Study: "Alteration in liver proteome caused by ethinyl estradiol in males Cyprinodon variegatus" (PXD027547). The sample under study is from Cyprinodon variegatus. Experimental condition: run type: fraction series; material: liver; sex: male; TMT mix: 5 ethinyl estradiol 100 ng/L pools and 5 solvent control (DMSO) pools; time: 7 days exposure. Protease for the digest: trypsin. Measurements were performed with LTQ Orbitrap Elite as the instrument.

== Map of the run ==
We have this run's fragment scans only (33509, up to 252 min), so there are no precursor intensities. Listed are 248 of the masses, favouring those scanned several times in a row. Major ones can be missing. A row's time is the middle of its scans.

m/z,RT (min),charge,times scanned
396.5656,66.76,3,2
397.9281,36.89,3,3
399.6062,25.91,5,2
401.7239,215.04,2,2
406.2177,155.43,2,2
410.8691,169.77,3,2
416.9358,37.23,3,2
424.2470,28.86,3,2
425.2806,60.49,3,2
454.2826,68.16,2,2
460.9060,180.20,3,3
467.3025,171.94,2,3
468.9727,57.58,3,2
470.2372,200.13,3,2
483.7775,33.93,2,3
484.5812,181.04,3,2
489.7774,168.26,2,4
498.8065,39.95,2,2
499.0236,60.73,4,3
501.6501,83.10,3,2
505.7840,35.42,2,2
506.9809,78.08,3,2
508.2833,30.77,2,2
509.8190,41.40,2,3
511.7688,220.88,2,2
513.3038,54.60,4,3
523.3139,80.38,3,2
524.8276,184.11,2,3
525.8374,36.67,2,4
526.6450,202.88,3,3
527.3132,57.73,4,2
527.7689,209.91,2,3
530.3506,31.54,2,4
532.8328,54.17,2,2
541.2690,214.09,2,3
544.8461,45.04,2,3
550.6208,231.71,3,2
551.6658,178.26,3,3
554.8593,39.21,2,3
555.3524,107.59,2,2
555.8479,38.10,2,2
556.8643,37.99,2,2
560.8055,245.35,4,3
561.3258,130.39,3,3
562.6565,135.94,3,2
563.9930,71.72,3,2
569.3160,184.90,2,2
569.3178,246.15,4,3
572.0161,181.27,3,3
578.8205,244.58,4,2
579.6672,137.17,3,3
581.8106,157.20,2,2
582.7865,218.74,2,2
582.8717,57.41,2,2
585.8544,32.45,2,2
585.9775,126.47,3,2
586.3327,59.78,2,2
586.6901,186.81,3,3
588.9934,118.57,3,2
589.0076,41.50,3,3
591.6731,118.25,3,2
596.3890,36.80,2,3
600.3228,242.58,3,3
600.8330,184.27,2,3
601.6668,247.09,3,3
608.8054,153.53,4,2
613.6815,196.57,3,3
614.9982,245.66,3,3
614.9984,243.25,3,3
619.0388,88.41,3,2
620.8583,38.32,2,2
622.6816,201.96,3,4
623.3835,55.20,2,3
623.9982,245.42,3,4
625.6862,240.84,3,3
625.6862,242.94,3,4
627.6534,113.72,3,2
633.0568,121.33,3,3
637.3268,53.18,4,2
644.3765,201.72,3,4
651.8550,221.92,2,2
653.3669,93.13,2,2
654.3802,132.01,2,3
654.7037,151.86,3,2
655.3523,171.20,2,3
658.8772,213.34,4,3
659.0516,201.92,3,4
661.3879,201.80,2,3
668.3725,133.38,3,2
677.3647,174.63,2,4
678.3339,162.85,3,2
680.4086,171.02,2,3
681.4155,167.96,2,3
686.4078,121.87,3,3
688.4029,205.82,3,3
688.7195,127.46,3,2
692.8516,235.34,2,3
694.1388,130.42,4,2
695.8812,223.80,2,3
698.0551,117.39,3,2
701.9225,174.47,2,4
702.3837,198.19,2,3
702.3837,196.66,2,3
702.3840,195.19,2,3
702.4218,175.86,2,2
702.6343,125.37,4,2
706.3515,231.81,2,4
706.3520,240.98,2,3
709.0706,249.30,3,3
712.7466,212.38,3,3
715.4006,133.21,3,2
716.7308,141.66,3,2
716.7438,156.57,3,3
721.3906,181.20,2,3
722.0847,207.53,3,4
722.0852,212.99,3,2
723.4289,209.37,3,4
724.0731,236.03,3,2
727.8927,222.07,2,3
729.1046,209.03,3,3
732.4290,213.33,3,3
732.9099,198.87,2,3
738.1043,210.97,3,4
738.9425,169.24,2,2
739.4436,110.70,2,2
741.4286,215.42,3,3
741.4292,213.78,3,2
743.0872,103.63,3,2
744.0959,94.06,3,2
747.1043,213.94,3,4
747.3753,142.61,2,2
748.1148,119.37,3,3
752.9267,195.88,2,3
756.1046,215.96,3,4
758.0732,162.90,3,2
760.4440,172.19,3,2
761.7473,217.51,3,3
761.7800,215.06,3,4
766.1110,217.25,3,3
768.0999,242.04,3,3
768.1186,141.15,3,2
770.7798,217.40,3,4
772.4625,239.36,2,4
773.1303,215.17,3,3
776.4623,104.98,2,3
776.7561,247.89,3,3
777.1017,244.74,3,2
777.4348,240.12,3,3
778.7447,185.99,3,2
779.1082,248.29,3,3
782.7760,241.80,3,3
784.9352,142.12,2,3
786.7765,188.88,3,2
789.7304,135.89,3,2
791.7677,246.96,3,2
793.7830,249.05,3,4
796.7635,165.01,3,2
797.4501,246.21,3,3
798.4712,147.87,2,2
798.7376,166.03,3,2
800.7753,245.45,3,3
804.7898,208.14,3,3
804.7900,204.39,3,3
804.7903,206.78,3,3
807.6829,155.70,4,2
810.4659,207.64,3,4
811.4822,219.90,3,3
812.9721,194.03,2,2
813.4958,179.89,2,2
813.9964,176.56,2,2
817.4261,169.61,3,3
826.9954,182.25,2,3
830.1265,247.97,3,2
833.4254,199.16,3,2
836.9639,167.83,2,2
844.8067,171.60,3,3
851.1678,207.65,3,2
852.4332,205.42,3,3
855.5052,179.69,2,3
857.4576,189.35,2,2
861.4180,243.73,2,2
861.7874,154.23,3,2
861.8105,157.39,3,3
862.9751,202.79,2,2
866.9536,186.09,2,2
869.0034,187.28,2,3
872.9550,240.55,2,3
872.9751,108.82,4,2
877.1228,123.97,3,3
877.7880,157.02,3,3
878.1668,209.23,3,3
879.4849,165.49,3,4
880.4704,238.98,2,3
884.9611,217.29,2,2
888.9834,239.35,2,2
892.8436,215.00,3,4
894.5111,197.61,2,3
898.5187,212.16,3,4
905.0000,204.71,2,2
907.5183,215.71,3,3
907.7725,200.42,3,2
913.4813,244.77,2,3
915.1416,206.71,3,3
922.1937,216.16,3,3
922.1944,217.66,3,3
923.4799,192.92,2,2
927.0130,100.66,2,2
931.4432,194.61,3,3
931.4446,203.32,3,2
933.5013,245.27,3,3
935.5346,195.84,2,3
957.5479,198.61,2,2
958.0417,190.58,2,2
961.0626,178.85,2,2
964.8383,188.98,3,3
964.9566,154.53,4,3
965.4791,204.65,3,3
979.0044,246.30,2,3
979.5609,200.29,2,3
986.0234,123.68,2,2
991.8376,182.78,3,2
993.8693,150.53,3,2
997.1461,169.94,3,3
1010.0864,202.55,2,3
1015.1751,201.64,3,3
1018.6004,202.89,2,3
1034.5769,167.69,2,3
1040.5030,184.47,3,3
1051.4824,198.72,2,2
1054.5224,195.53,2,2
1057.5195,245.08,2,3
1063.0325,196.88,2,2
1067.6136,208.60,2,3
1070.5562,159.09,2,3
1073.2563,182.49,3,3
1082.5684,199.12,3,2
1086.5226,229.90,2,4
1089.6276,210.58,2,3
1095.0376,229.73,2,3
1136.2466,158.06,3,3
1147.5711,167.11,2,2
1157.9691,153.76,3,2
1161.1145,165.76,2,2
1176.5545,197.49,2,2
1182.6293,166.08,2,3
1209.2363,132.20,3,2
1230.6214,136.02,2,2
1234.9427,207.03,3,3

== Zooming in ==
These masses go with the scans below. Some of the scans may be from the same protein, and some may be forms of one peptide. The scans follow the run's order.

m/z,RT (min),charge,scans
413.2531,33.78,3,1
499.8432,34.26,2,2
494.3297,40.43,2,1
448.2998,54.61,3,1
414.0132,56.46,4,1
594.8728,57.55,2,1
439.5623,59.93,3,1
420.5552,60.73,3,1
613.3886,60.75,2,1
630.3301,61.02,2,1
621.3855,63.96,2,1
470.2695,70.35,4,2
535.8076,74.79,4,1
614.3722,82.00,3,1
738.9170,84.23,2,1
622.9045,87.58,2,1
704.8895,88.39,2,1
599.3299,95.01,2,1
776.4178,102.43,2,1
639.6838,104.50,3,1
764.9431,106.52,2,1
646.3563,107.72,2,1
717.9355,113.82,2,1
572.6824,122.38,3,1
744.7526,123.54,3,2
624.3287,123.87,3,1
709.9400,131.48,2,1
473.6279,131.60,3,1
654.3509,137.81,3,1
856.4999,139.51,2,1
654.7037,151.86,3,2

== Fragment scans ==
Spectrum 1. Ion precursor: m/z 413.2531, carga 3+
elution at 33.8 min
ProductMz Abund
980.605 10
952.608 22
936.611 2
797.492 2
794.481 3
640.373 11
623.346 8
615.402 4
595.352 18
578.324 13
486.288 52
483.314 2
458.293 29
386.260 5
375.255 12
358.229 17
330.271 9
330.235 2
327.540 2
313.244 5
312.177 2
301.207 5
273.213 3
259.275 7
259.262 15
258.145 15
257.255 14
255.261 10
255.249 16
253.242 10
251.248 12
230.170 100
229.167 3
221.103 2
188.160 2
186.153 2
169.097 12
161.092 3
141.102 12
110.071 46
Labelled peaks:
161.092,y2
258.145,y3
615.402,y4
301.207,b1
358.229,b2
486.288,b3
623.346,b4
312.177,b4^2
980.605,b5
273.213,a1
330.235,a2
458.293,a3
595.352,a4
952.608,a5
110.071,H immonium
230.170,intact tag
Suggested sequence: [TMT6plex]-AGQHK[TMT6plex]PAA
Estimated confidence: 0.99
Protein: Large ribosomal subunit protein eL28 (A0A3Q2DKE8)

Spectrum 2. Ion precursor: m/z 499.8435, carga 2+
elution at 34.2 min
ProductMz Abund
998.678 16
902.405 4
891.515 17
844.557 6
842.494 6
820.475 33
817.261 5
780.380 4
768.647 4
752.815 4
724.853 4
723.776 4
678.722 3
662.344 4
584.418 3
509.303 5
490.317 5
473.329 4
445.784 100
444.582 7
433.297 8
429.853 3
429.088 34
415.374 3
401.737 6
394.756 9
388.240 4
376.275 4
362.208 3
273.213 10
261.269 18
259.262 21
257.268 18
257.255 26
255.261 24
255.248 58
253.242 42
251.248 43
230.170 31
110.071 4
Labelled peaks: none
Suggested sequence: unassigned

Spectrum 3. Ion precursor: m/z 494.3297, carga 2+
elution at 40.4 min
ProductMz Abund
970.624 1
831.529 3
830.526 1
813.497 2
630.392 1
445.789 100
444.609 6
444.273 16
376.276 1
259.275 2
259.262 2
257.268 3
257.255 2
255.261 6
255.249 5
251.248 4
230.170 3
Labelled peaks:
376.276,y1
230.170,intact tag
Suggested sequence: RASAILK[TMT6plex]
Estimated confidence: 0.50
Protein: Large ribosomal subunit protein eL28 (A0A3Q2DKE8), if the peptide is right

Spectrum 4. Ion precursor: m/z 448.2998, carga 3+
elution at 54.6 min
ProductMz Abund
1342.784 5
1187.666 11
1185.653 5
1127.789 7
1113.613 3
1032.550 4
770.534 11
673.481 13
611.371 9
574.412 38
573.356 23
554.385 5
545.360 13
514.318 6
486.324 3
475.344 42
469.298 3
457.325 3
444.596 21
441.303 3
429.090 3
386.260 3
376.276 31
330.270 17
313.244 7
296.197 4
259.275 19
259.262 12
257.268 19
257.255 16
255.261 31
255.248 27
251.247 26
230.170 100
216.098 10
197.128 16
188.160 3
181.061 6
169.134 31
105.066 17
Labelled peaks:
376.276,y1
475.344,y2
574.412,y3
673.481,y4
770.534,y5
1127.789,y6
216.098,b2
573.356,b3
545.360,a3
296.197,int PVV
554.385,int K[TMT6plex]PV
230.170,intact tag
Suggested sequence: SQK[TMT6plex]PVVVK[TMT6plex]
Estimated confidence: 0.99
Protein: Large ribosomal subunit protein eL28 (A0A3Q2DKE8)

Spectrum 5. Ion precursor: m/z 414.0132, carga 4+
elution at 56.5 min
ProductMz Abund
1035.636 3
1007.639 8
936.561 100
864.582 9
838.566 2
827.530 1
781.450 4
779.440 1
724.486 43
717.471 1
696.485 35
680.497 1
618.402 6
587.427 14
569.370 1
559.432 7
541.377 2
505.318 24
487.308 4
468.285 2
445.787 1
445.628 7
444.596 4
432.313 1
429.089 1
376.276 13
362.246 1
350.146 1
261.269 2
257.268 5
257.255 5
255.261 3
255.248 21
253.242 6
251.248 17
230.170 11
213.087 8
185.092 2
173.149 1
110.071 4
Labelled peaks:
376.276,y1
505.318,y2
618.402,y3
717.471,y4
587.427,b1
724.486,b2
936.561,b4
1035.636,b5
487.308,y2-18
559.432,a1
696.485,a2
1007.639,a5
185.092,int PD-28
213.087,int PD
350.146,int HPD
110.071,H immonium
230.170,intact tag
Suggested sequence: [TMT6plex]-K[TMT6plex]HPDVIEK[TMT6plex]
Estimated confidence: 0.99
Protein: Stearoyl-CoA desaturase b (A0A3Q2D323)

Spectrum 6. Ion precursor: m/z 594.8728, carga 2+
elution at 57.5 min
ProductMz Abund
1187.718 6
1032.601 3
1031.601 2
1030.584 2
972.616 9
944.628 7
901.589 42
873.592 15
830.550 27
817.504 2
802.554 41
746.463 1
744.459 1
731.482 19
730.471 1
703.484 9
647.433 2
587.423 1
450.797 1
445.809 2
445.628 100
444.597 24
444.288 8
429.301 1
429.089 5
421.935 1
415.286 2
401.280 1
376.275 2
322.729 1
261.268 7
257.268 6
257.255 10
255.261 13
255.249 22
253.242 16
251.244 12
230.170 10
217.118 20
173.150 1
Labelled peaks:
217.118,y2
587.423,b1
731.482,b3
830.550,b4
901.589,b5
972.616,b6
703.484,a3
802.554,a4
873.592,a5
944.628,a6
230.170,intact tag
Suggested sequence: [TMT6plex]-K[TMT6plex]GSVAAPT
Estimated confidence: 0.98
Protein: Transmembrane p24 trafficking protein 3 (A0A3Q2D446)

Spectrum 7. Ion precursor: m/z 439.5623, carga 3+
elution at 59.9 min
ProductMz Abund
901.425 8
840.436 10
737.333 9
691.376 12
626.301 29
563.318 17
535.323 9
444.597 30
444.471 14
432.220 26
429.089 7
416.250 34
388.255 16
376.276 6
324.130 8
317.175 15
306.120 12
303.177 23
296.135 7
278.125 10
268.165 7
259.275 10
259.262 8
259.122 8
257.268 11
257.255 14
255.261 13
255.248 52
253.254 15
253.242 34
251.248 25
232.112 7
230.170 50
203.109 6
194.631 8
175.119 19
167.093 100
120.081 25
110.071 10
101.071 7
Labelled peaks:
175.119,y1
303.177,y2
432.220,y3
626.301,y4
901.425,y6
416.250,b1
563.318,b2
691.376,b3
737.333,y5-17
388.255,a1
535.323,a2
101.071,Q immonium
110.071,H immonium
120.081,F immonium
230.170,intact tag
Suggested sequence: [TMT6plex]-WFQH[Carbamidomethyl]EQR
Estimated confidence: 0.75
Protein: Glutathione S-transferase rho (A0A3Q2E7S7), if the peptide is right

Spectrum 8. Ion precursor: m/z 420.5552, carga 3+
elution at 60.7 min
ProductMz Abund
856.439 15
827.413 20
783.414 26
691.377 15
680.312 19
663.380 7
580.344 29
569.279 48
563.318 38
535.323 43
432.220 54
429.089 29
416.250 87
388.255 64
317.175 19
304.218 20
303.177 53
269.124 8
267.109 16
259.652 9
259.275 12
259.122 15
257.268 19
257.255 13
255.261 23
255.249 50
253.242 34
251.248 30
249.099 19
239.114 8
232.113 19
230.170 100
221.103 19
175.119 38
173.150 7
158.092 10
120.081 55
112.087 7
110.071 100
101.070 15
Labelled peaks:
175.119,y1
303.177,y2
432.220,y3
569.279,y4
416.250,b1
563.318,b2
691.377,b3
158.092,y1-17
680.312,y5-17
388.255,a1
535.323,a2
663.380,a3
239.114,int HE-28
249.099,int HE-18
267.109,int HE
101.070,Q immonium
110.071,H immonium
112.087,R-17 immonium
120.081,F immonium
230.170,intact tag
Suggested sequence: [TMT6plex]-WFQHEQR
Estimated confidence: 0.99
Protein: Glutathione S-transferase rho (A0A3Q2E7S7)

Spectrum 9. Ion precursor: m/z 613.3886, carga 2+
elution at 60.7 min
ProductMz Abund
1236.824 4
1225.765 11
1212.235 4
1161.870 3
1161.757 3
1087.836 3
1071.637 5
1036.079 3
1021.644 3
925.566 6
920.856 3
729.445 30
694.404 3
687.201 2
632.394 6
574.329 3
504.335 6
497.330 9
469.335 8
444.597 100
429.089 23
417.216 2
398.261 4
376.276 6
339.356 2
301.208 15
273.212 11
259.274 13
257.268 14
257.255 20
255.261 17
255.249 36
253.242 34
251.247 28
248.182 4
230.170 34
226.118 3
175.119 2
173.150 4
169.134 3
Labelled peaks:
376.276,y1
504.335,y2
632.394,y3
729.445,y4
925.566,y6
301.208,b1
398.261,b2
497.330,b3
273.212,a1
469.335,a3
1225.765,p
230.170,intact tag
Suggested sequence: [TMT6plex]-APVPQQK[TMT6plex]
Estimated confidence: 0.99
Protein: Zona occludens protein 1 (A0A3Q2EA96)

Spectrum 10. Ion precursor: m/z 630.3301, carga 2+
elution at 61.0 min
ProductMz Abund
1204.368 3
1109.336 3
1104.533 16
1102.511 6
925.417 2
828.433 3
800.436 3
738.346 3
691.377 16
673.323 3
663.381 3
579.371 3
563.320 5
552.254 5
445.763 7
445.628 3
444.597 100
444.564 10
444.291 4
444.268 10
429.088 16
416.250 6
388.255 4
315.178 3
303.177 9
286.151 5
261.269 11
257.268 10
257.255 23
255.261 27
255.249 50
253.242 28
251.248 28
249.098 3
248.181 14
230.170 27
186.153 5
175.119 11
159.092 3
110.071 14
Same neutral mass as scan 8, in a different charge state and at about the same time. The peaks in common include that scan's b1, b2, b3, y1 and y2.
Labelled peaks:
175.119,y1
303.177,y2
416.250,b1
563.320,b2
691.377,b3
828.433,b4
286.151,y2-17
552.254,y4-17
388.255,a1
663.381,a3
800.436,a4
110.071,H immonium
159.092,W immonium
230.170,intact tag
Suggested sequence: [TMT6plex]-WFQHEQR
Estimated confidence: 0.99
Protein: Glutathione S-transferase rho (A0A3Q2E7S7)

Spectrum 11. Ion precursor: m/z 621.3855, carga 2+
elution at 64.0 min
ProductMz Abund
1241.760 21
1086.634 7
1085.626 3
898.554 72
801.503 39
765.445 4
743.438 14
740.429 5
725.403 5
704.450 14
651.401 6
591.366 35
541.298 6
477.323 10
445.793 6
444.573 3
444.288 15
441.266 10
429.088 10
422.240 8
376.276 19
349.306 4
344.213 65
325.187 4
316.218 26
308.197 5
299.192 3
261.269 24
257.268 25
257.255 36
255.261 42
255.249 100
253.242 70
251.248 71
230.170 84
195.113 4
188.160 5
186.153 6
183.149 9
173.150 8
Labelled peaks:
376.276,y1
477.323,y2
591.366,y3
704.450,y4
801.503,y5
898.554,y6
344.213,b1
441.266,b2
651.401,b4
765.445,b5
316.218,a1
1241.760,p
308.197,int PPI
325.187,int PIN
422.240,int PPIN
230.170,intact tag
Suggested sequence: [TMT6plex]-NPPINTK[TMT6plex]
Estimated confidence: 0.99
Protein: Actin-related protein 2/3 complex subunit 5 (A0A3Q2EHG6)

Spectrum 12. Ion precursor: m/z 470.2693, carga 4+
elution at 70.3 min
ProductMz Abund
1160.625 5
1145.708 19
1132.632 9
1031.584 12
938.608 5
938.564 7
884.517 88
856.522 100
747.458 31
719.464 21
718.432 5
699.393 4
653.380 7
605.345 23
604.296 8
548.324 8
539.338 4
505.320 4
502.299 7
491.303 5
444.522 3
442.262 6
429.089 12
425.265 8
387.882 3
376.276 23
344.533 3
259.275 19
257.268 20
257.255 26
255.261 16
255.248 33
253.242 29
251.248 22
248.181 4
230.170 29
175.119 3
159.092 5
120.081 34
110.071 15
Labelled peaks:
376.276,y1
491.303,y2
548.324,y3
605.345,y4
718.432,y5
747.458,b2
884.517,b3
1031.584,b4
344.533,b4^3
1160.625,b5
719.464,a2
856.522,a3
1132.632,a5
110.071,H immonium
120.081,F immonium
230.170,intact tag
Suggested sequence: [TMT6plex]-C[Carbamidomethyl]K[TMT6plex]HFELGGDK[TMT6plex]
Estimated confidence: 0.99
Protein: 60S ribosomal protein L36a (A0A3Q2DRK3)

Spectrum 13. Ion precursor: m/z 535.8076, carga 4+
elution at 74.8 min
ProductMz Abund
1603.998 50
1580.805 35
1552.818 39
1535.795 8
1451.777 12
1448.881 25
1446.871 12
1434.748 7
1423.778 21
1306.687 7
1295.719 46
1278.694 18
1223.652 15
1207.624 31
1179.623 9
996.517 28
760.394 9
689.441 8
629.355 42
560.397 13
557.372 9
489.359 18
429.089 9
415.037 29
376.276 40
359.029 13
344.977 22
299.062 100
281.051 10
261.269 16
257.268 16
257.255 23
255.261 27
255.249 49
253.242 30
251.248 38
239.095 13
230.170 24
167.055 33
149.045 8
Labelled peaks:
376.276,y1
489.359,y2
560.397,y3
689.441,y4
629.355,b3
760.394,b4
1451.777,b10
1580.805,b11
996.517,b6-17
1207.624,b8-17
1306.687,b9-17
1434.748,b10-17
1423.778,a10
1552.818,a11
230.170,intact tag
Suggested sequence: [TMT6plex]-RQDMPRPNVQEALK[TMT6plex]
Estimated confidence: 0.90
Protein: Alpha-ketoglutarate dehydrogenase subunit 4 (A0A3Q2CU65)

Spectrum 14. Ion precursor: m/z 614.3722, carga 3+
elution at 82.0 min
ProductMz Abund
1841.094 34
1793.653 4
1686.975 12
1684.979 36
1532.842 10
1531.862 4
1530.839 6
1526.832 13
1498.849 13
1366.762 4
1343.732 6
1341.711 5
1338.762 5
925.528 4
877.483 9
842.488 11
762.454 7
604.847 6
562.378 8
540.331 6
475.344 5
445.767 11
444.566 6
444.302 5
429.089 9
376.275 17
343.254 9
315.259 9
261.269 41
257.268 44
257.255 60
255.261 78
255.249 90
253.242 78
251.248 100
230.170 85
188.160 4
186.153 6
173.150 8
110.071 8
Labelled peaks:
376.275,y1
475.344,y2
562.378,y3
762.454,y5
877.483,y6
1498.849,y9
343.254,b1
444.302,b2
540.331,b5^2
604.847,b6^2
1366.762,b8
315.259,a1
1338.762,a8
1841.094,p
230.170,intact tag
Suggested sequence: [TMT6plex]-ITYK[TMT6plex]DEASVK[TMT6plex]
Estimated confidence: 0.90
Protein: Heterogeneous nuclear ribonucleoprotein A/B (A0A3Q2G9I3)

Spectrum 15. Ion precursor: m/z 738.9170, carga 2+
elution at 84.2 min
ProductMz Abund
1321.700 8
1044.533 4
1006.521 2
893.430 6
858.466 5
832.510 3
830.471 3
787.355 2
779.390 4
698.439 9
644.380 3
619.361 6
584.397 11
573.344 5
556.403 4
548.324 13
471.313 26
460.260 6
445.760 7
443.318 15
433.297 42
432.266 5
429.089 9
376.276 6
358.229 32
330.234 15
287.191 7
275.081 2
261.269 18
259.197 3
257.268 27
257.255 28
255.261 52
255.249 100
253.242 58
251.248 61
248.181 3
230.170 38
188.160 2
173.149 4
Labelled peaks:
376.276,y1
433.297,y2
548.324,y3
619.361,y4
779.390,y5
893.430,y6
1006.521,y7
287.191,b1
358.229,b2
471.313,b3
584.397,b4
698.439,b5
858.466,b6
1044.533,b8
259.197,a1
330.234,a2
443.318,a3
556.403,a4
830.471,a6
230.170,intact tag
Suggested sequence: [TMT6plex]-GALINC[Carbamidomethyl]AN[Deamidated]GK[TMT6plex]
Estimated confidence: 0.99
Protein: Zgc:85932 (A0A3Q2EF94)

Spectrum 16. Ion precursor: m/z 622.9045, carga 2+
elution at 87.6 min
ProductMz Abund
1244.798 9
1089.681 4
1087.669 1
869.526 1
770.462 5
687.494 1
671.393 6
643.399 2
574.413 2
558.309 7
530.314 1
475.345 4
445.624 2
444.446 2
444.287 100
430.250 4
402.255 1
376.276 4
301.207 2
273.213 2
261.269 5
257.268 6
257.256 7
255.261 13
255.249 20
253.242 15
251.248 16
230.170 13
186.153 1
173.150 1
Labelled peaks:
376.276,y1
475.345,y2
574.413,y3
687.494,y4
301.207,b1
430.250,b2
558.309,b3
671.393,b4
770.462,b5
869.526,b6
273.213,a1
402.255,a2
530.314,a3
643.399,a4
1244.798,p
230.170,intact tag
Suggested sequence: [TMT6plex]-AEQLVVK[TMT6plex]
Estimated confidence: 0.99
Protein: Actin-related protein 2/3 complex subunit 5 (A0A3Q2EHG6)

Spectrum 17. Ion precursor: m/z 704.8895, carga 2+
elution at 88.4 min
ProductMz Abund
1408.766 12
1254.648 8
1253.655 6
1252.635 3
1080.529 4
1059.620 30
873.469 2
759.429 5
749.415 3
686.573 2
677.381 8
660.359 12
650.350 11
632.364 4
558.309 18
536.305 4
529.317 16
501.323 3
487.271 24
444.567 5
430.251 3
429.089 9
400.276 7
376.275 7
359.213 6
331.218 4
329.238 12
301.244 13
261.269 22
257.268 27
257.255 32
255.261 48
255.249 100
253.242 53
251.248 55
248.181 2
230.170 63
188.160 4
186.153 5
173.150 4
Labelled peaks:
376.275,y1
536.305,y2
650.350,y3
749.415,y4
1080.529,y7
329.238,b1
400.276,b2
529.317,b3
660.359,b4
759.429,b5
873.469,b6
301.244,a1
501.323,a3
632.364,a4
1408.766,p
230.170,intact tag
Suggested sequence: [TMT6plex]-VAEMVNC[Carbamidomethyl]K[TMT6plex]
Estimated confidence: 0.90
Protein: Fatty acyl-CoA reductase (A0A3Q2DK15)

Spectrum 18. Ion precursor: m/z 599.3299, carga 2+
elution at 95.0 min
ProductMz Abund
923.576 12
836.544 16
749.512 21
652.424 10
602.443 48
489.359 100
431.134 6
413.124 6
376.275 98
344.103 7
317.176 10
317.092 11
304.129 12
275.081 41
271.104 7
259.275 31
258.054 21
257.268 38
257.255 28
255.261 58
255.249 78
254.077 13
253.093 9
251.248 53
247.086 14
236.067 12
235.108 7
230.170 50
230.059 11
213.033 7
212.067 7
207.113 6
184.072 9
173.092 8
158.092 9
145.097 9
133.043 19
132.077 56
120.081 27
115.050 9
Labelled peaks:
376.275,y1
489.359,y2
602.443,y3
749.512,y4
836.544,y5
923.576,y6
275.081,b2
258.054,b2-17
344.103,b3-18
431.134,b4-18
247.086,a2
207.113,int SF-28
235.108,int SF
120.081,F immonium
133.043,C(cam) immonium
230.170,intact tag
Suggested sequence: NC[Carbamidomethyl]SSFLLK[TMT6plex]
Estimated confidence: 0.99
Protein: Large ribosomal subunit protein eL28 (A0A3Q2DKE8)

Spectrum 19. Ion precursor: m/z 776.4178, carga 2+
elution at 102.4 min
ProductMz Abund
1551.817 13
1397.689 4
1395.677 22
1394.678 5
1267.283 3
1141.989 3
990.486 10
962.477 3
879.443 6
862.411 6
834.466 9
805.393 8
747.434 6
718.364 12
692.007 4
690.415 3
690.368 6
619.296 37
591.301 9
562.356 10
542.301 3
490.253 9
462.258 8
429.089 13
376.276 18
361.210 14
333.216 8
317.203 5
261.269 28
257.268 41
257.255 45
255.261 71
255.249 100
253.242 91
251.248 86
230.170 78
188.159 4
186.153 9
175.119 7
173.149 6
Labelled peaks:
376.276,y1
562.356,y2
690.415,y3
747.434,y4
834.466,y5
361.210,b1
490.253,b2
619.296,b3
718.364,b4
805.393,b5
862.411,b6
333.216,a1
462.258,a2
591.301,a3
690.368,a4
1551.817,p
230.170,intact tag
Suggested sequence: [TMT6plex]-MEEVSGQWK[TMT6plex]
Estimated confidence: 0.99
Protein: Spectrin alpha, non-erythrocytic 1 (A0A3Q2CL27)

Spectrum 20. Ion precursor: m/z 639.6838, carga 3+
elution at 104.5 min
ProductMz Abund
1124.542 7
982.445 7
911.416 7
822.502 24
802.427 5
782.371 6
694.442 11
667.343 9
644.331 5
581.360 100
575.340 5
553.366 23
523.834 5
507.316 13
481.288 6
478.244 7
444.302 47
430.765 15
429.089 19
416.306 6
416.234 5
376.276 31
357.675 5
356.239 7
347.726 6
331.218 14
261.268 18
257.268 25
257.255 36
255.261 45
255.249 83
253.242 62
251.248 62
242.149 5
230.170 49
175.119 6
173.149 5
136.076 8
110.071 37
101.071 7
Labelled peaks:
376.276,y1
507.316,y2
667.343,y3
782.371,y4
911.416,y5
982.445,y6
331.218,b1
444.302,b2
581.360,b3
694.442,b4
347.726,b4^2
822.502,b5
416.306,a2
553.366,a3
242.149,int LQ
101.071,Q immonium
110.071,H immonium
230.170,intact tag
Suggested sequence: [TMT6plex]-TIHLQLAEDC[Carbamidomethyl]MK[TMT6plex]
Estimated confidence: 0.99
Protein: Syntaxin binding protein 3 (A0A3Q2E4Y2)

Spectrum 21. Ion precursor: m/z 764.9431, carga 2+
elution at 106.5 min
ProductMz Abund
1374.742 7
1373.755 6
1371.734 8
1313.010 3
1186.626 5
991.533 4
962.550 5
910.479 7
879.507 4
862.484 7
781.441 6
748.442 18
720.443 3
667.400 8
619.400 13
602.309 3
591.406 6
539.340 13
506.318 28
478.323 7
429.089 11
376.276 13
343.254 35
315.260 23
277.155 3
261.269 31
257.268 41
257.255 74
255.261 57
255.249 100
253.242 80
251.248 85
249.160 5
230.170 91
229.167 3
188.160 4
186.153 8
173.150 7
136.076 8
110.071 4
Labelled peaks:
376.276,y1
539.340,y2
667.400,y3
781.441,y4
910.479,y5
1186.626,y7
343.254,b1
506.318,b2
619.400,b3
748.442,b4
862.484,b5
315.260,a1
478.323,a2
591.406,a3
136.076,Y immonium
230.170,intact tag
Suggested sequence: [TMT6plex]-LYLENQYK[TMT6plex]
Estimated confidence: 0.99
Protein: Glutathione S-transferase rho (A0A3Q2E7S7)

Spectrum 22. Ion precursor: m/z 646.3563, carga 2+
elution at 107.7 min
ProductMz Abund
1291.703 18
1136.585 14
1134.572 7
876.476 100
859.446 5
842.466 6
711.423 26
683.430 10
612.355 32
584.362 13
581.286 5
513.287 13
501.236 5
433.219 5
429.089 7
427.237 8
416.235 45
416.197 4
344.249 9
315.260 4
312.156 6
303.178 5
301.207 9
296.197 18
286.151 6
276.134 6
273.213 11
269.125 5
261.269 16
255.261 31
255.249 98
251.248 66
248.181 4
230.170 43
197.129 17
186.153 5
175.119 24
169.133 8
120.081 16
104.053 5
Labelled peaks:
175.119,y1
303.178,y2
581.286,y4
876.476,y7
301.207,b1
416.235,b2
513.287,b3
612.355,b4
711.423,b5
842.466,b6
286.151,y2-17
433.219,y3-17
859.446,y7-17
273.213,a1
584.362,a4
683.430,a5
1291.703,p
169.133,int PV-28
197.129,int PV
276.134,int FQ
296.197,int PVV
312.156,int DPV
427.237,int PVVM
104.053,M immonium
120.081,F immonium
230.170,intact tag
Suggested sequence: [TMT6plex]-ADPVVMFQR
Estimated confidence: 0.99
Protein: Stearoyl-CoA desaturase b (A0A3Q2D323)

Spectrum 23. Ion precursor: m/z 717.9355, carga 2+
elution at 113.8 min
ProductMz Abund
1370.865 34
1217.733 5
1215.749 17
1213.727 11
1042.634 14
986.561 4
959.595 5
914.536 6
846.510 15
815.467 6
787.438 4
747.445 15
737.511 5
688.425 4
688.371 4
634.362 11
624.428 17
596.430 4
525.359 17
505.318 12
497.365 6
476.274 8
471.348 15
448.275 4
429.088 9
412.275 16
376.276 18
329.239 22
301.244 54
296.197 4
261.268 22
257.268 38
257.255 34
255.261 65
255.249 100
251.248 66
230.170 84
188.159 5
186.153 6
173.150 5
Labelled peaks:
376.276,y1
505.318,y2
634.362,y3
747.445,y4
846.510,y5
959.595,y6
329.239,b1
476.274,b2
688.425,b4
1042.634,y7-64
412.275,b2-64
525.359,b3-64
624.428,b4-64
737.511,b5-64
301.244,a1
448.275,a2
230.170,intact tag
Suggested sequence: [TMT6plex]-VM[Oxidation]IVLEEK[TMT6plex]
Estimated confidence: 0.99
Protein: Glutathione S-transferase rho (A0A3Q2E7S7)

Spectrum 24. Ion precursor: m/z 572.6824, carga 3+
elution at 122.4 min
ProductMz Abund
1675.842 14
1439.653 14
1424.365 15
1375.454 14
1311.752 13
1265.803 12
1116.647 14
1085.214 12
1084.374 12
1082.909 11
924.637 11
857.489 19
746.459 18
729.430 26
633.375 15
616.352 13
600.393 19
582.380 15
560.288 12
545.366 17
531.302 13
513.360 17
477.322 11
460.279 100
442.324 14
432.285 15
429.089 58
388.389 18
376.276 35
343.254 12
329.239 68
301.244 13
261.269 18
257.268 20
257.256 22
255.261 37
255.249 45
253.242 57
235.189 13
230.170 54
Labelled peaks:
376.276,y1
633.375,y3
746.459,y4
1116.647,y7
343.254,b1
442.324,b2
513.360,b3
600.393,b4
729.430,b5
857.489,b6
616.352,y3-17
582.380,b4-18
230.170,intact tag
Suggested sequence: [TMT6plex]-LVASEQLLQEK[TMT6plex]
Estimated confidence: 0.99
Protein: Golgin B1 (A0A3Q2DDM5)

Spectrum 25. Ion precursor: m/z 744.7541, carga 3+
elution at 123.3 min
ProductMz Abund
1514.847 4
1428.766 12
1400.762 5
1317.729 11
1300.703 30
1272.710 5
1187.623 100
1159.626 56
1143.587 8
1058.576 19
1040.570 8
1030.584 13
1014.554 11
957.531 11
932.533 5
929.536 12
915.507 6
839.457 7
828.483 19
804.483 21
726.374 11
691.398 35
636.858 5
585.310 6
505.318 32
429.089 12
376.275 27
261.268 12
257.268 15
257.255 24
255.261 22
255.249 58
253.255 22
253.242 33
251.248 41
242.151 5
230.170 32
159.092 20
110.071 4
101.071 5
Labelled peaks:
376.275,y1
505.318,y2
691.398,y3
804.483,y4
932.533,y5
957.531,b6
1058.576,b7
1187.623,b8
1300.703,b9
1428.766,b10
915.507,y5-17
242.151,b2-17^2
726.374,b4-17
839.457,b5-17
1040.570,b7-18
585.310,b8-18^2
929.536,a6
1030.584,a7
1159.626,a8
1272.710,a9
1400.762,a10
101.071,Q immonium
159.092,W immonium
230.170,intact tag
Suggested sequence: [TMT6plex]-NRENLTTELQLWEK[TMT6plex]
Estimated confidence: 0.99
Protein: Glutathione S-transferase rho (A0A3Q2E7S7)

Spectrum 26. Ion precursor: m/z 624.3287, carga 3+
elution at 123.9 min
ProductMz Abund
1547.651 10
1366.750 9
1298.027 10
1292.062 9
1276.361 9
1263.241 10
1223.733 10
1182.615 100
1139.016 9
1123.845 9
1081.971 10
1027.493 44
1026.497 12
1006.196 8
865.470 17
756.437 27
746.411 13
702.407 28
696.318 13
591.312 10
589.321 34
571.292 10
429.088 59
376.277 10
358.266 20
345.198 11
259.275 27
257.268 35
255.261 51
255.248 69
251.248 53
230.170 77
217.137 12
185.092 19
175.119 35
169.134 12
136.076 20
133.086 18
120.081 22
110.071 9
Labelled peaks: none
Suggested sequence: unassigned

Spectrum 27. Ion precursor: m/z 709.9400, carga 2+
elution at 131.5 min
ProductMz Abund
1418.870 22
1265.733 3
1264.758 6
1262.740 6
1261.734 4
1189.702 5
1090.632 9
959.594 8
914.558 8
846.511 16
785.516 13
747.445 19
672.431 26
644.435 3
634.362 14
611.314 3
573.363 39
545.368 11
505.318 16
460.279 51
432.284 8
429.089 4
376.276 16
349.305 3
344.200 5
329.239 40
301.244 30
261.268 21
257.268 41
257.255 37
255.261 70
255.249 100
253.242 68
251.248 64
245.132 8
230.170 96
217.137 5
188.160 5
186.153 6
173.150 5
Compared with scan 23, the neutral mass is about 15.99 Da lighter. Recurring here: scan 23's b1, y1, y2, y3, y4, y5 and y6. Moved by the same mass: that scan's b2 to 460.279, b4 to 672.431.
Labelled peaks:
376.276,y1
505.318,y2
634.362,y3
747.445,y4
846.511,y5
959.594,y6
1090.632,y7
329.239,b1
460.279,b2
573.363,b3
672.431,b4
785.516,b5
914.558,b6
301.244,a1
432.284,a2
545.368,a3
644.435,a4
1418.870,p
344.200,int MIV
230.170,intact tag
Suggested sequence: [TMT6plex]-VMIVLEEK[TMT6plex]
Estimated confidence: 0.99
Protein: Glutathione S-transferase rho (A0A3Q2E7S7)

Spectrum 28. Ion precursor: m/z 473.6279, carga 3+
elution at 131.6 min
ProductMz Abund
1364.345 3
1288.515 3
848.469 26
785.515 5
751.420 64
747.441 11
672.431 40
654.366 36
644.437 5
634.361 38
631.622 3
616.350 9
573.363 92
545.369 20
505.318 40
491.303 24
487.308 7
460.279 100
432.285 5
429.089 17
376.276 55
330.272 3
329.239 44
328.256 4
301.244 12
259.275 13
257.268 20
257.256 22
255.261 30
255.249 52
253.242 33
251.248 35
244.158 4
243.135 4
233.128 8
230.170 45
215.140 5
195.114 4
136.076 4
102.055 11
The same neutral mass as scan 27, at another charge and at about the same time. The peaks in common include that scan's b2, b3, b4, b5, y1, y2, y3 and y4.
Labelled peaks:
376.276,y1
505.318,y2
634.361,y3
747.441,y4
329.239,b1
460.279,b2
573.363,b3
672.431,b4
785.515,b5
487.308,y2-18
244.158,y2-18^2
616.350,y3-18
301.244,a1
432.285,a2
545.369,a3
644.437,a4
215.140,int LE-28
243.135,int LE
102.055,E immonium
230.170,intact tag
Suggested sequence: [TMT6plex]-VMIVLEEK[TMT6plex]
Estimated confidence: 0.99
Protein: Glutathione S-transferase rho (A0A3Q2E7S7)

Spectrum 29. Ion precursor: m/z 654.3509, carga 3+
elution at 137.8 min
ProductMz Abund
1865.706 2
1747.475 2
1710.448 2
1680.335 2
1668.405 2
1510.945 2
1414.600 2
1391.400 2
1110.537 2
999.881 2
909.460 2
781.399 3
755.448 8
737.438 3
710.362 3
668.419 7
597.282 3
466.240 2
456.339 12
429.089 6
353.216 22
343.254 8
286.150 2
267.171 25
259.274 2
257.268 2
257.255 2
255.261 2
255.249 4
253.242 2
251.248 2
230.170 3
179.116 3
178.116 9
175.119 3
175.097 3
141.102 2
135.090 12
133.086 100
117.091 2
Labelled peaks:
175.119,y1
466.240,y3
597.282,y4
710.362,y5
781.399,y6
909.460,y7
343.254,b1
456.339,b2
668.419,b4
755.448,b5
286.150,y2-17
737.438,b5-18
230.170,intact tag
Suggested sequence: [TMT6plex]-LIPDSPAEQALMYQR
Estimated confidence: 0.99
Protein: Glutathione S-transferase rho (A0A3Q2E7S7)

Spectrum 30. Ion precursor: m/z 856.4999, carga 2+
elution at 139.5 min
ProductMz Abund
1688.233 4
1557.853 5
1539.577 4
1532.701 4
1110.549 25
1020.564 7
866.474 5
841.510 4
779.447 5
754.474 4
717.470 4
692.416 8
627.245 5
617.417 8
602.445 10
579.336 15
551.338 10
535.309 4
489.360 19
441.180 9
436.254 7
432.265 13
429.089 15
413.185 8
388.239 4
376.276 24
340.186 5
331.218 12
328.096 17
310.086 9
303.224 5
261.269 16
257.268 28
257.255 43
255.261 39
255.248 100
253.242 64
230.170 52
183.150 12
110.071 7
Labelled peaks:
376.276,y1
489.360,y2
602.445,y3
717.470,y4
1020.564,y7
331.218,b1
432.265,b2
579.336,b3
692.416,b4
779.447,b5
866.474,b6
1110.549,b8
303.224,a1
551.338,a3
230.170,intact tag
Suggested sequence: [TMT6plex]-TTFLSSEDLLK[TMT6plex]
Estimated confidence: 0.99
Protein: Zgc:85932 (A0A3Q2EF94)

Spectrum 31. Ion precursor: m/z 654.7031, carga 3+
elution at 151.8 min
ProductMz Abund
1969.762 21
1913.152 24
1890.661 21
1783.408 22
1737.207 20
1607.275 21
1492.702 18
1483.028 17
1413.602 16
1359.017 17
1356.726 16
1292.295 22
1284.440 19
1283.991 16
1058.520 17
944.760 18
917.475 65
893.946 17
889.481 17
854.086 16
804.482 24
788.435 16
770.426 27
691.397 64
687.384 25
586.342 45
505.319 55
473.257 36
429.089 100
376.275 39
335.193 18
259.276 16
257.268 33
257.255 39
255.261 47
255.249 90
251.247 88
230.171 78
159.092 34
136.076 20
Relative to scan 25, this peptide measures about 270.15 Da lighter. Shared peaks include scan 25's y1, y2, y3 and y4. Shifted by that mass: that scan's b6 to 687.384 (b4 here), b7 to 788.435 (b5 here), b8 to 917.475 (b6 here).
Labelled peaks:
376.275,y1
505.319,y2
691.397,y3
804.482,y4
473.257,b2
586.342,b3
687.384,b4
788.435,b5
917.475,b6
770.426,b5-18
889.481,a6
159.092,W immonium
230.171,intact tag
Suggested sequence: [TMT6plex]-ENLTTELQLWEK[TMT6plex]
Estimated confidence: 0.99
Protein: Glutathione S-transferase rho (A0A3Q2E7S7)

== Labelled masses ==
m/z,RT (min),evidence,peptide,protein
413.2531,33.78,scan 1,[TMT6plex]-AGQHK[TMT6plex]PAA,Large ribosomal subunit protein eL28 (A0A3Q2DKE8)
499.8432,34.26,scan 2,not assigned,-
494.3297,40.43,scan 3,RASAILK[TMT6plex] (only a guess),"Large ribosomal subunit protein eL28 (A0A3Q2DKE8), if the peptide is right"
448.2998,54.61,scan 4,SQK[TMT6plex]PVVVK[TMT6plex],Large ribosomal subunit protein eL28 (A0A3Q2DKE8)
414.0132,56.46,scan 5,[TMT6plex]-K[TMT6plex]HPDVIEK[TMT6plex],Stearoyl-CoA desaturase b (A0A3Q2D323)
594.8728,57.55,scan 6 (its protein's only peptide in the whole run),[TMT6plex]-K[TMT6plex]GSVAAPT,Transmembrane p24 trafficking protein 3 (A0A3Q2D446) (rests on one peptide)
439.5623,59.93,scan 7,[TMT6plex]-WFQH[Carbamidomethyl]EQR (uncertain),"Glutathione S-transferase rho (A0A3Q2E7S7), if the peptide is right"
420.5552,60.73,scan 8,[TMT6plex]-WFQHEQR,Glutathione S-transferase rho (A0A3Q2E7S7)
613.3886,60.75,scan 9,[TMT6plex]-APVPQQK[TMT6plex],Zona occludens protein 1 (A0A3Q2EA96)
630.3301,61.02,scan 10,[TMT6plex]-WFQHEQR,Glutathione S-transferase rho (A0A3Q2E7S7)
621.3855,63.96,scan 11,[TMT6plex]-NPPINTK[TMT6plex],Actin-related protein 2/3 complex subunit 5 (A0A3Q2EHG6)
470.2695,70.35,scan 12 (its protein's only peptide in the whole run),[TMT6plex]-C[Carbamidomethyl]K[TMT6plex]HFELGGDK[TMT6plex],60S ribosomal protein L36a (A0A3Q2DRK3) (rests on one peptide)
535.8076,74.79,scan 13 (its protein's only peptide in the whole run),[TMT6plex]-RQDMPRPNVQEALK[TMT6plex],Alpha-ketoglutarate dehydrogenase subunit 4 (A0A3Q2CU65) (rests on one peptide)
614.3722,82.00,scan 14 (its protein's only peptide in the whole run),[TMT6plex]-ITYK[TMT6plex]DEASVK[TMT6plex],Heterogeneous nuclear ribonucleoprotein A/B (A0A3Q2G9I3) (rests on one peptide)
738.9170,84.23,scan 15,[TMT6plex]-GALINC[Carbamidomethyl]AN[Deamidated]GK[TMT6plex],Zgc:85932 (A0A3Q2EF94)
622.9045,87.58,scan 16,[TMT6plex]-AEQLVVK[TMT6plex],Actin-related protein 2/3 complex subunit 5 (A0A3Q2EHG6)
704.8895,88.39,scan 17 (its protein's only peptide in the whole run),[TMT6plex]-VAEMVNC[Carbamidomethyl]K[TMT6plex],Fatty acyl-CoA reductase (A0A3Q2DK15) (rests on one peptide)
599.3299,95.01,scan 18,NC[Carbamidomethyl]SSFLLK[TMT6plex],Large ribosomal subunit protein eL28 (A0A3Q2DKE8)
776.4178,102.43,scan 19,[TMT6plex]-MEEVSGQWK[TMT6plex],"Spectrin alpha, non-erythrocytic 1 (A0A3Q2CL27)"
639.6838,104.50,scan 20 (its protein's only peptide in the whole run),[TMT6plex]-TIHLQLAEDC[Carbamidomethyl]MK[TMT6plex],Syntaxin binding protein 3 (A0A3Q2E4Y2) (rests on one peptide)
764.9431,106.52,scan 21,[TMT6plex]-LYLENQYK[TMT6plex],Glutathione S-transferase rho (A0A3Q2E7S7)
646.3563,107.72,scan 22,[TMT6plex]-ADPVVMFQR,Stearoyl-CoA desaturase b (A0A3Q2D323)
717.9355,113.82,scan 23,[TMT6plex]-VM[Oxidation]IVLEEK[TMT6plex],Glutathione S-transferase rho (A0A3Q2E7S7)
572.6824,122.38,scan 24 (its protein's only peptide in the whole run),[TMT6plex]-LVASEQLLQEK[TMT6plex],Golgin B1 (A0A3Q2DDM5) (rests on one peptide)
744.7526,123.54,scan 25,[TMT6plex]-NRENLTTELQLWEK[TMT6plex],Glutathione S-transferase rho (A0A3Q2E7S7)
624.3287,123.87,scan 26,not assigned,-
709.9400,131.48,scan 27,[TMT6plex]-VMIVLEEK[TMT6plex],Glutathione S-transferase rho (A0A3Q2E7S7)
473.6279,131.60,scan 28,[TMT6plex]-VMIVLEEK[TMT6plex],Glutathione S-transferase rho (A0A3Q2E7S7)
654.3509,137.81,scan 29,[TMT6plex]-LIPDSPAEQALMYQR,Glutathione S-transferase rho (A0A3Q2E7S7)
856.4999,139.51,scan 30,[TMT6plex]-TTFLSSEDLLK[TMT6plex],Zgc:85932 (A0A3Q2EF94)
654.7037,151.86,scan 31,[TMT6plex]-ENLTTELQLWEK[TMT6plex],Glutathione S-transferase rho (A0A3Q2E7S7)

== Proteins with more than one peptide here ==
- Scans 1, 4 and 18: 3 peptides of Large ribosomal subunit protein eL28 (A0A3Q2DKE8). These scans cover residues 12-19, 68-75 and 120-127 of its 137 residues. Scan 3 may belong here too.
- Scans 5 and 22: 2 peptides of Stearoyl-CoA desaturase b (A0A3Q2D323). These scans cover residues 485-492 and 503-511 of its 655 residues.
- Scans 8, 10, 21, 23, 25, 27, 28, 29 and 31: 6 peptides of Glutathione S-transferase rho (A0A3Q2E7S7). These scans cover residues 19-26, 75-82, 88-102, 136-149 and 212-218 of its 225 residues. Scan 7 may belong here too.
- Scans 11 and 16: 2 peptides of Actin-related protein 2/3 complex subunit 5 (A0A3Q2EHG6). These scans cover residues 144-150 and 158-164 of its 234 residues.
- Scans 15 and 30: 2 peptides of Zgc:85932 (A0A3Q2EF94). These scans cover residues 240-249 and 428-438 of its 557 residues.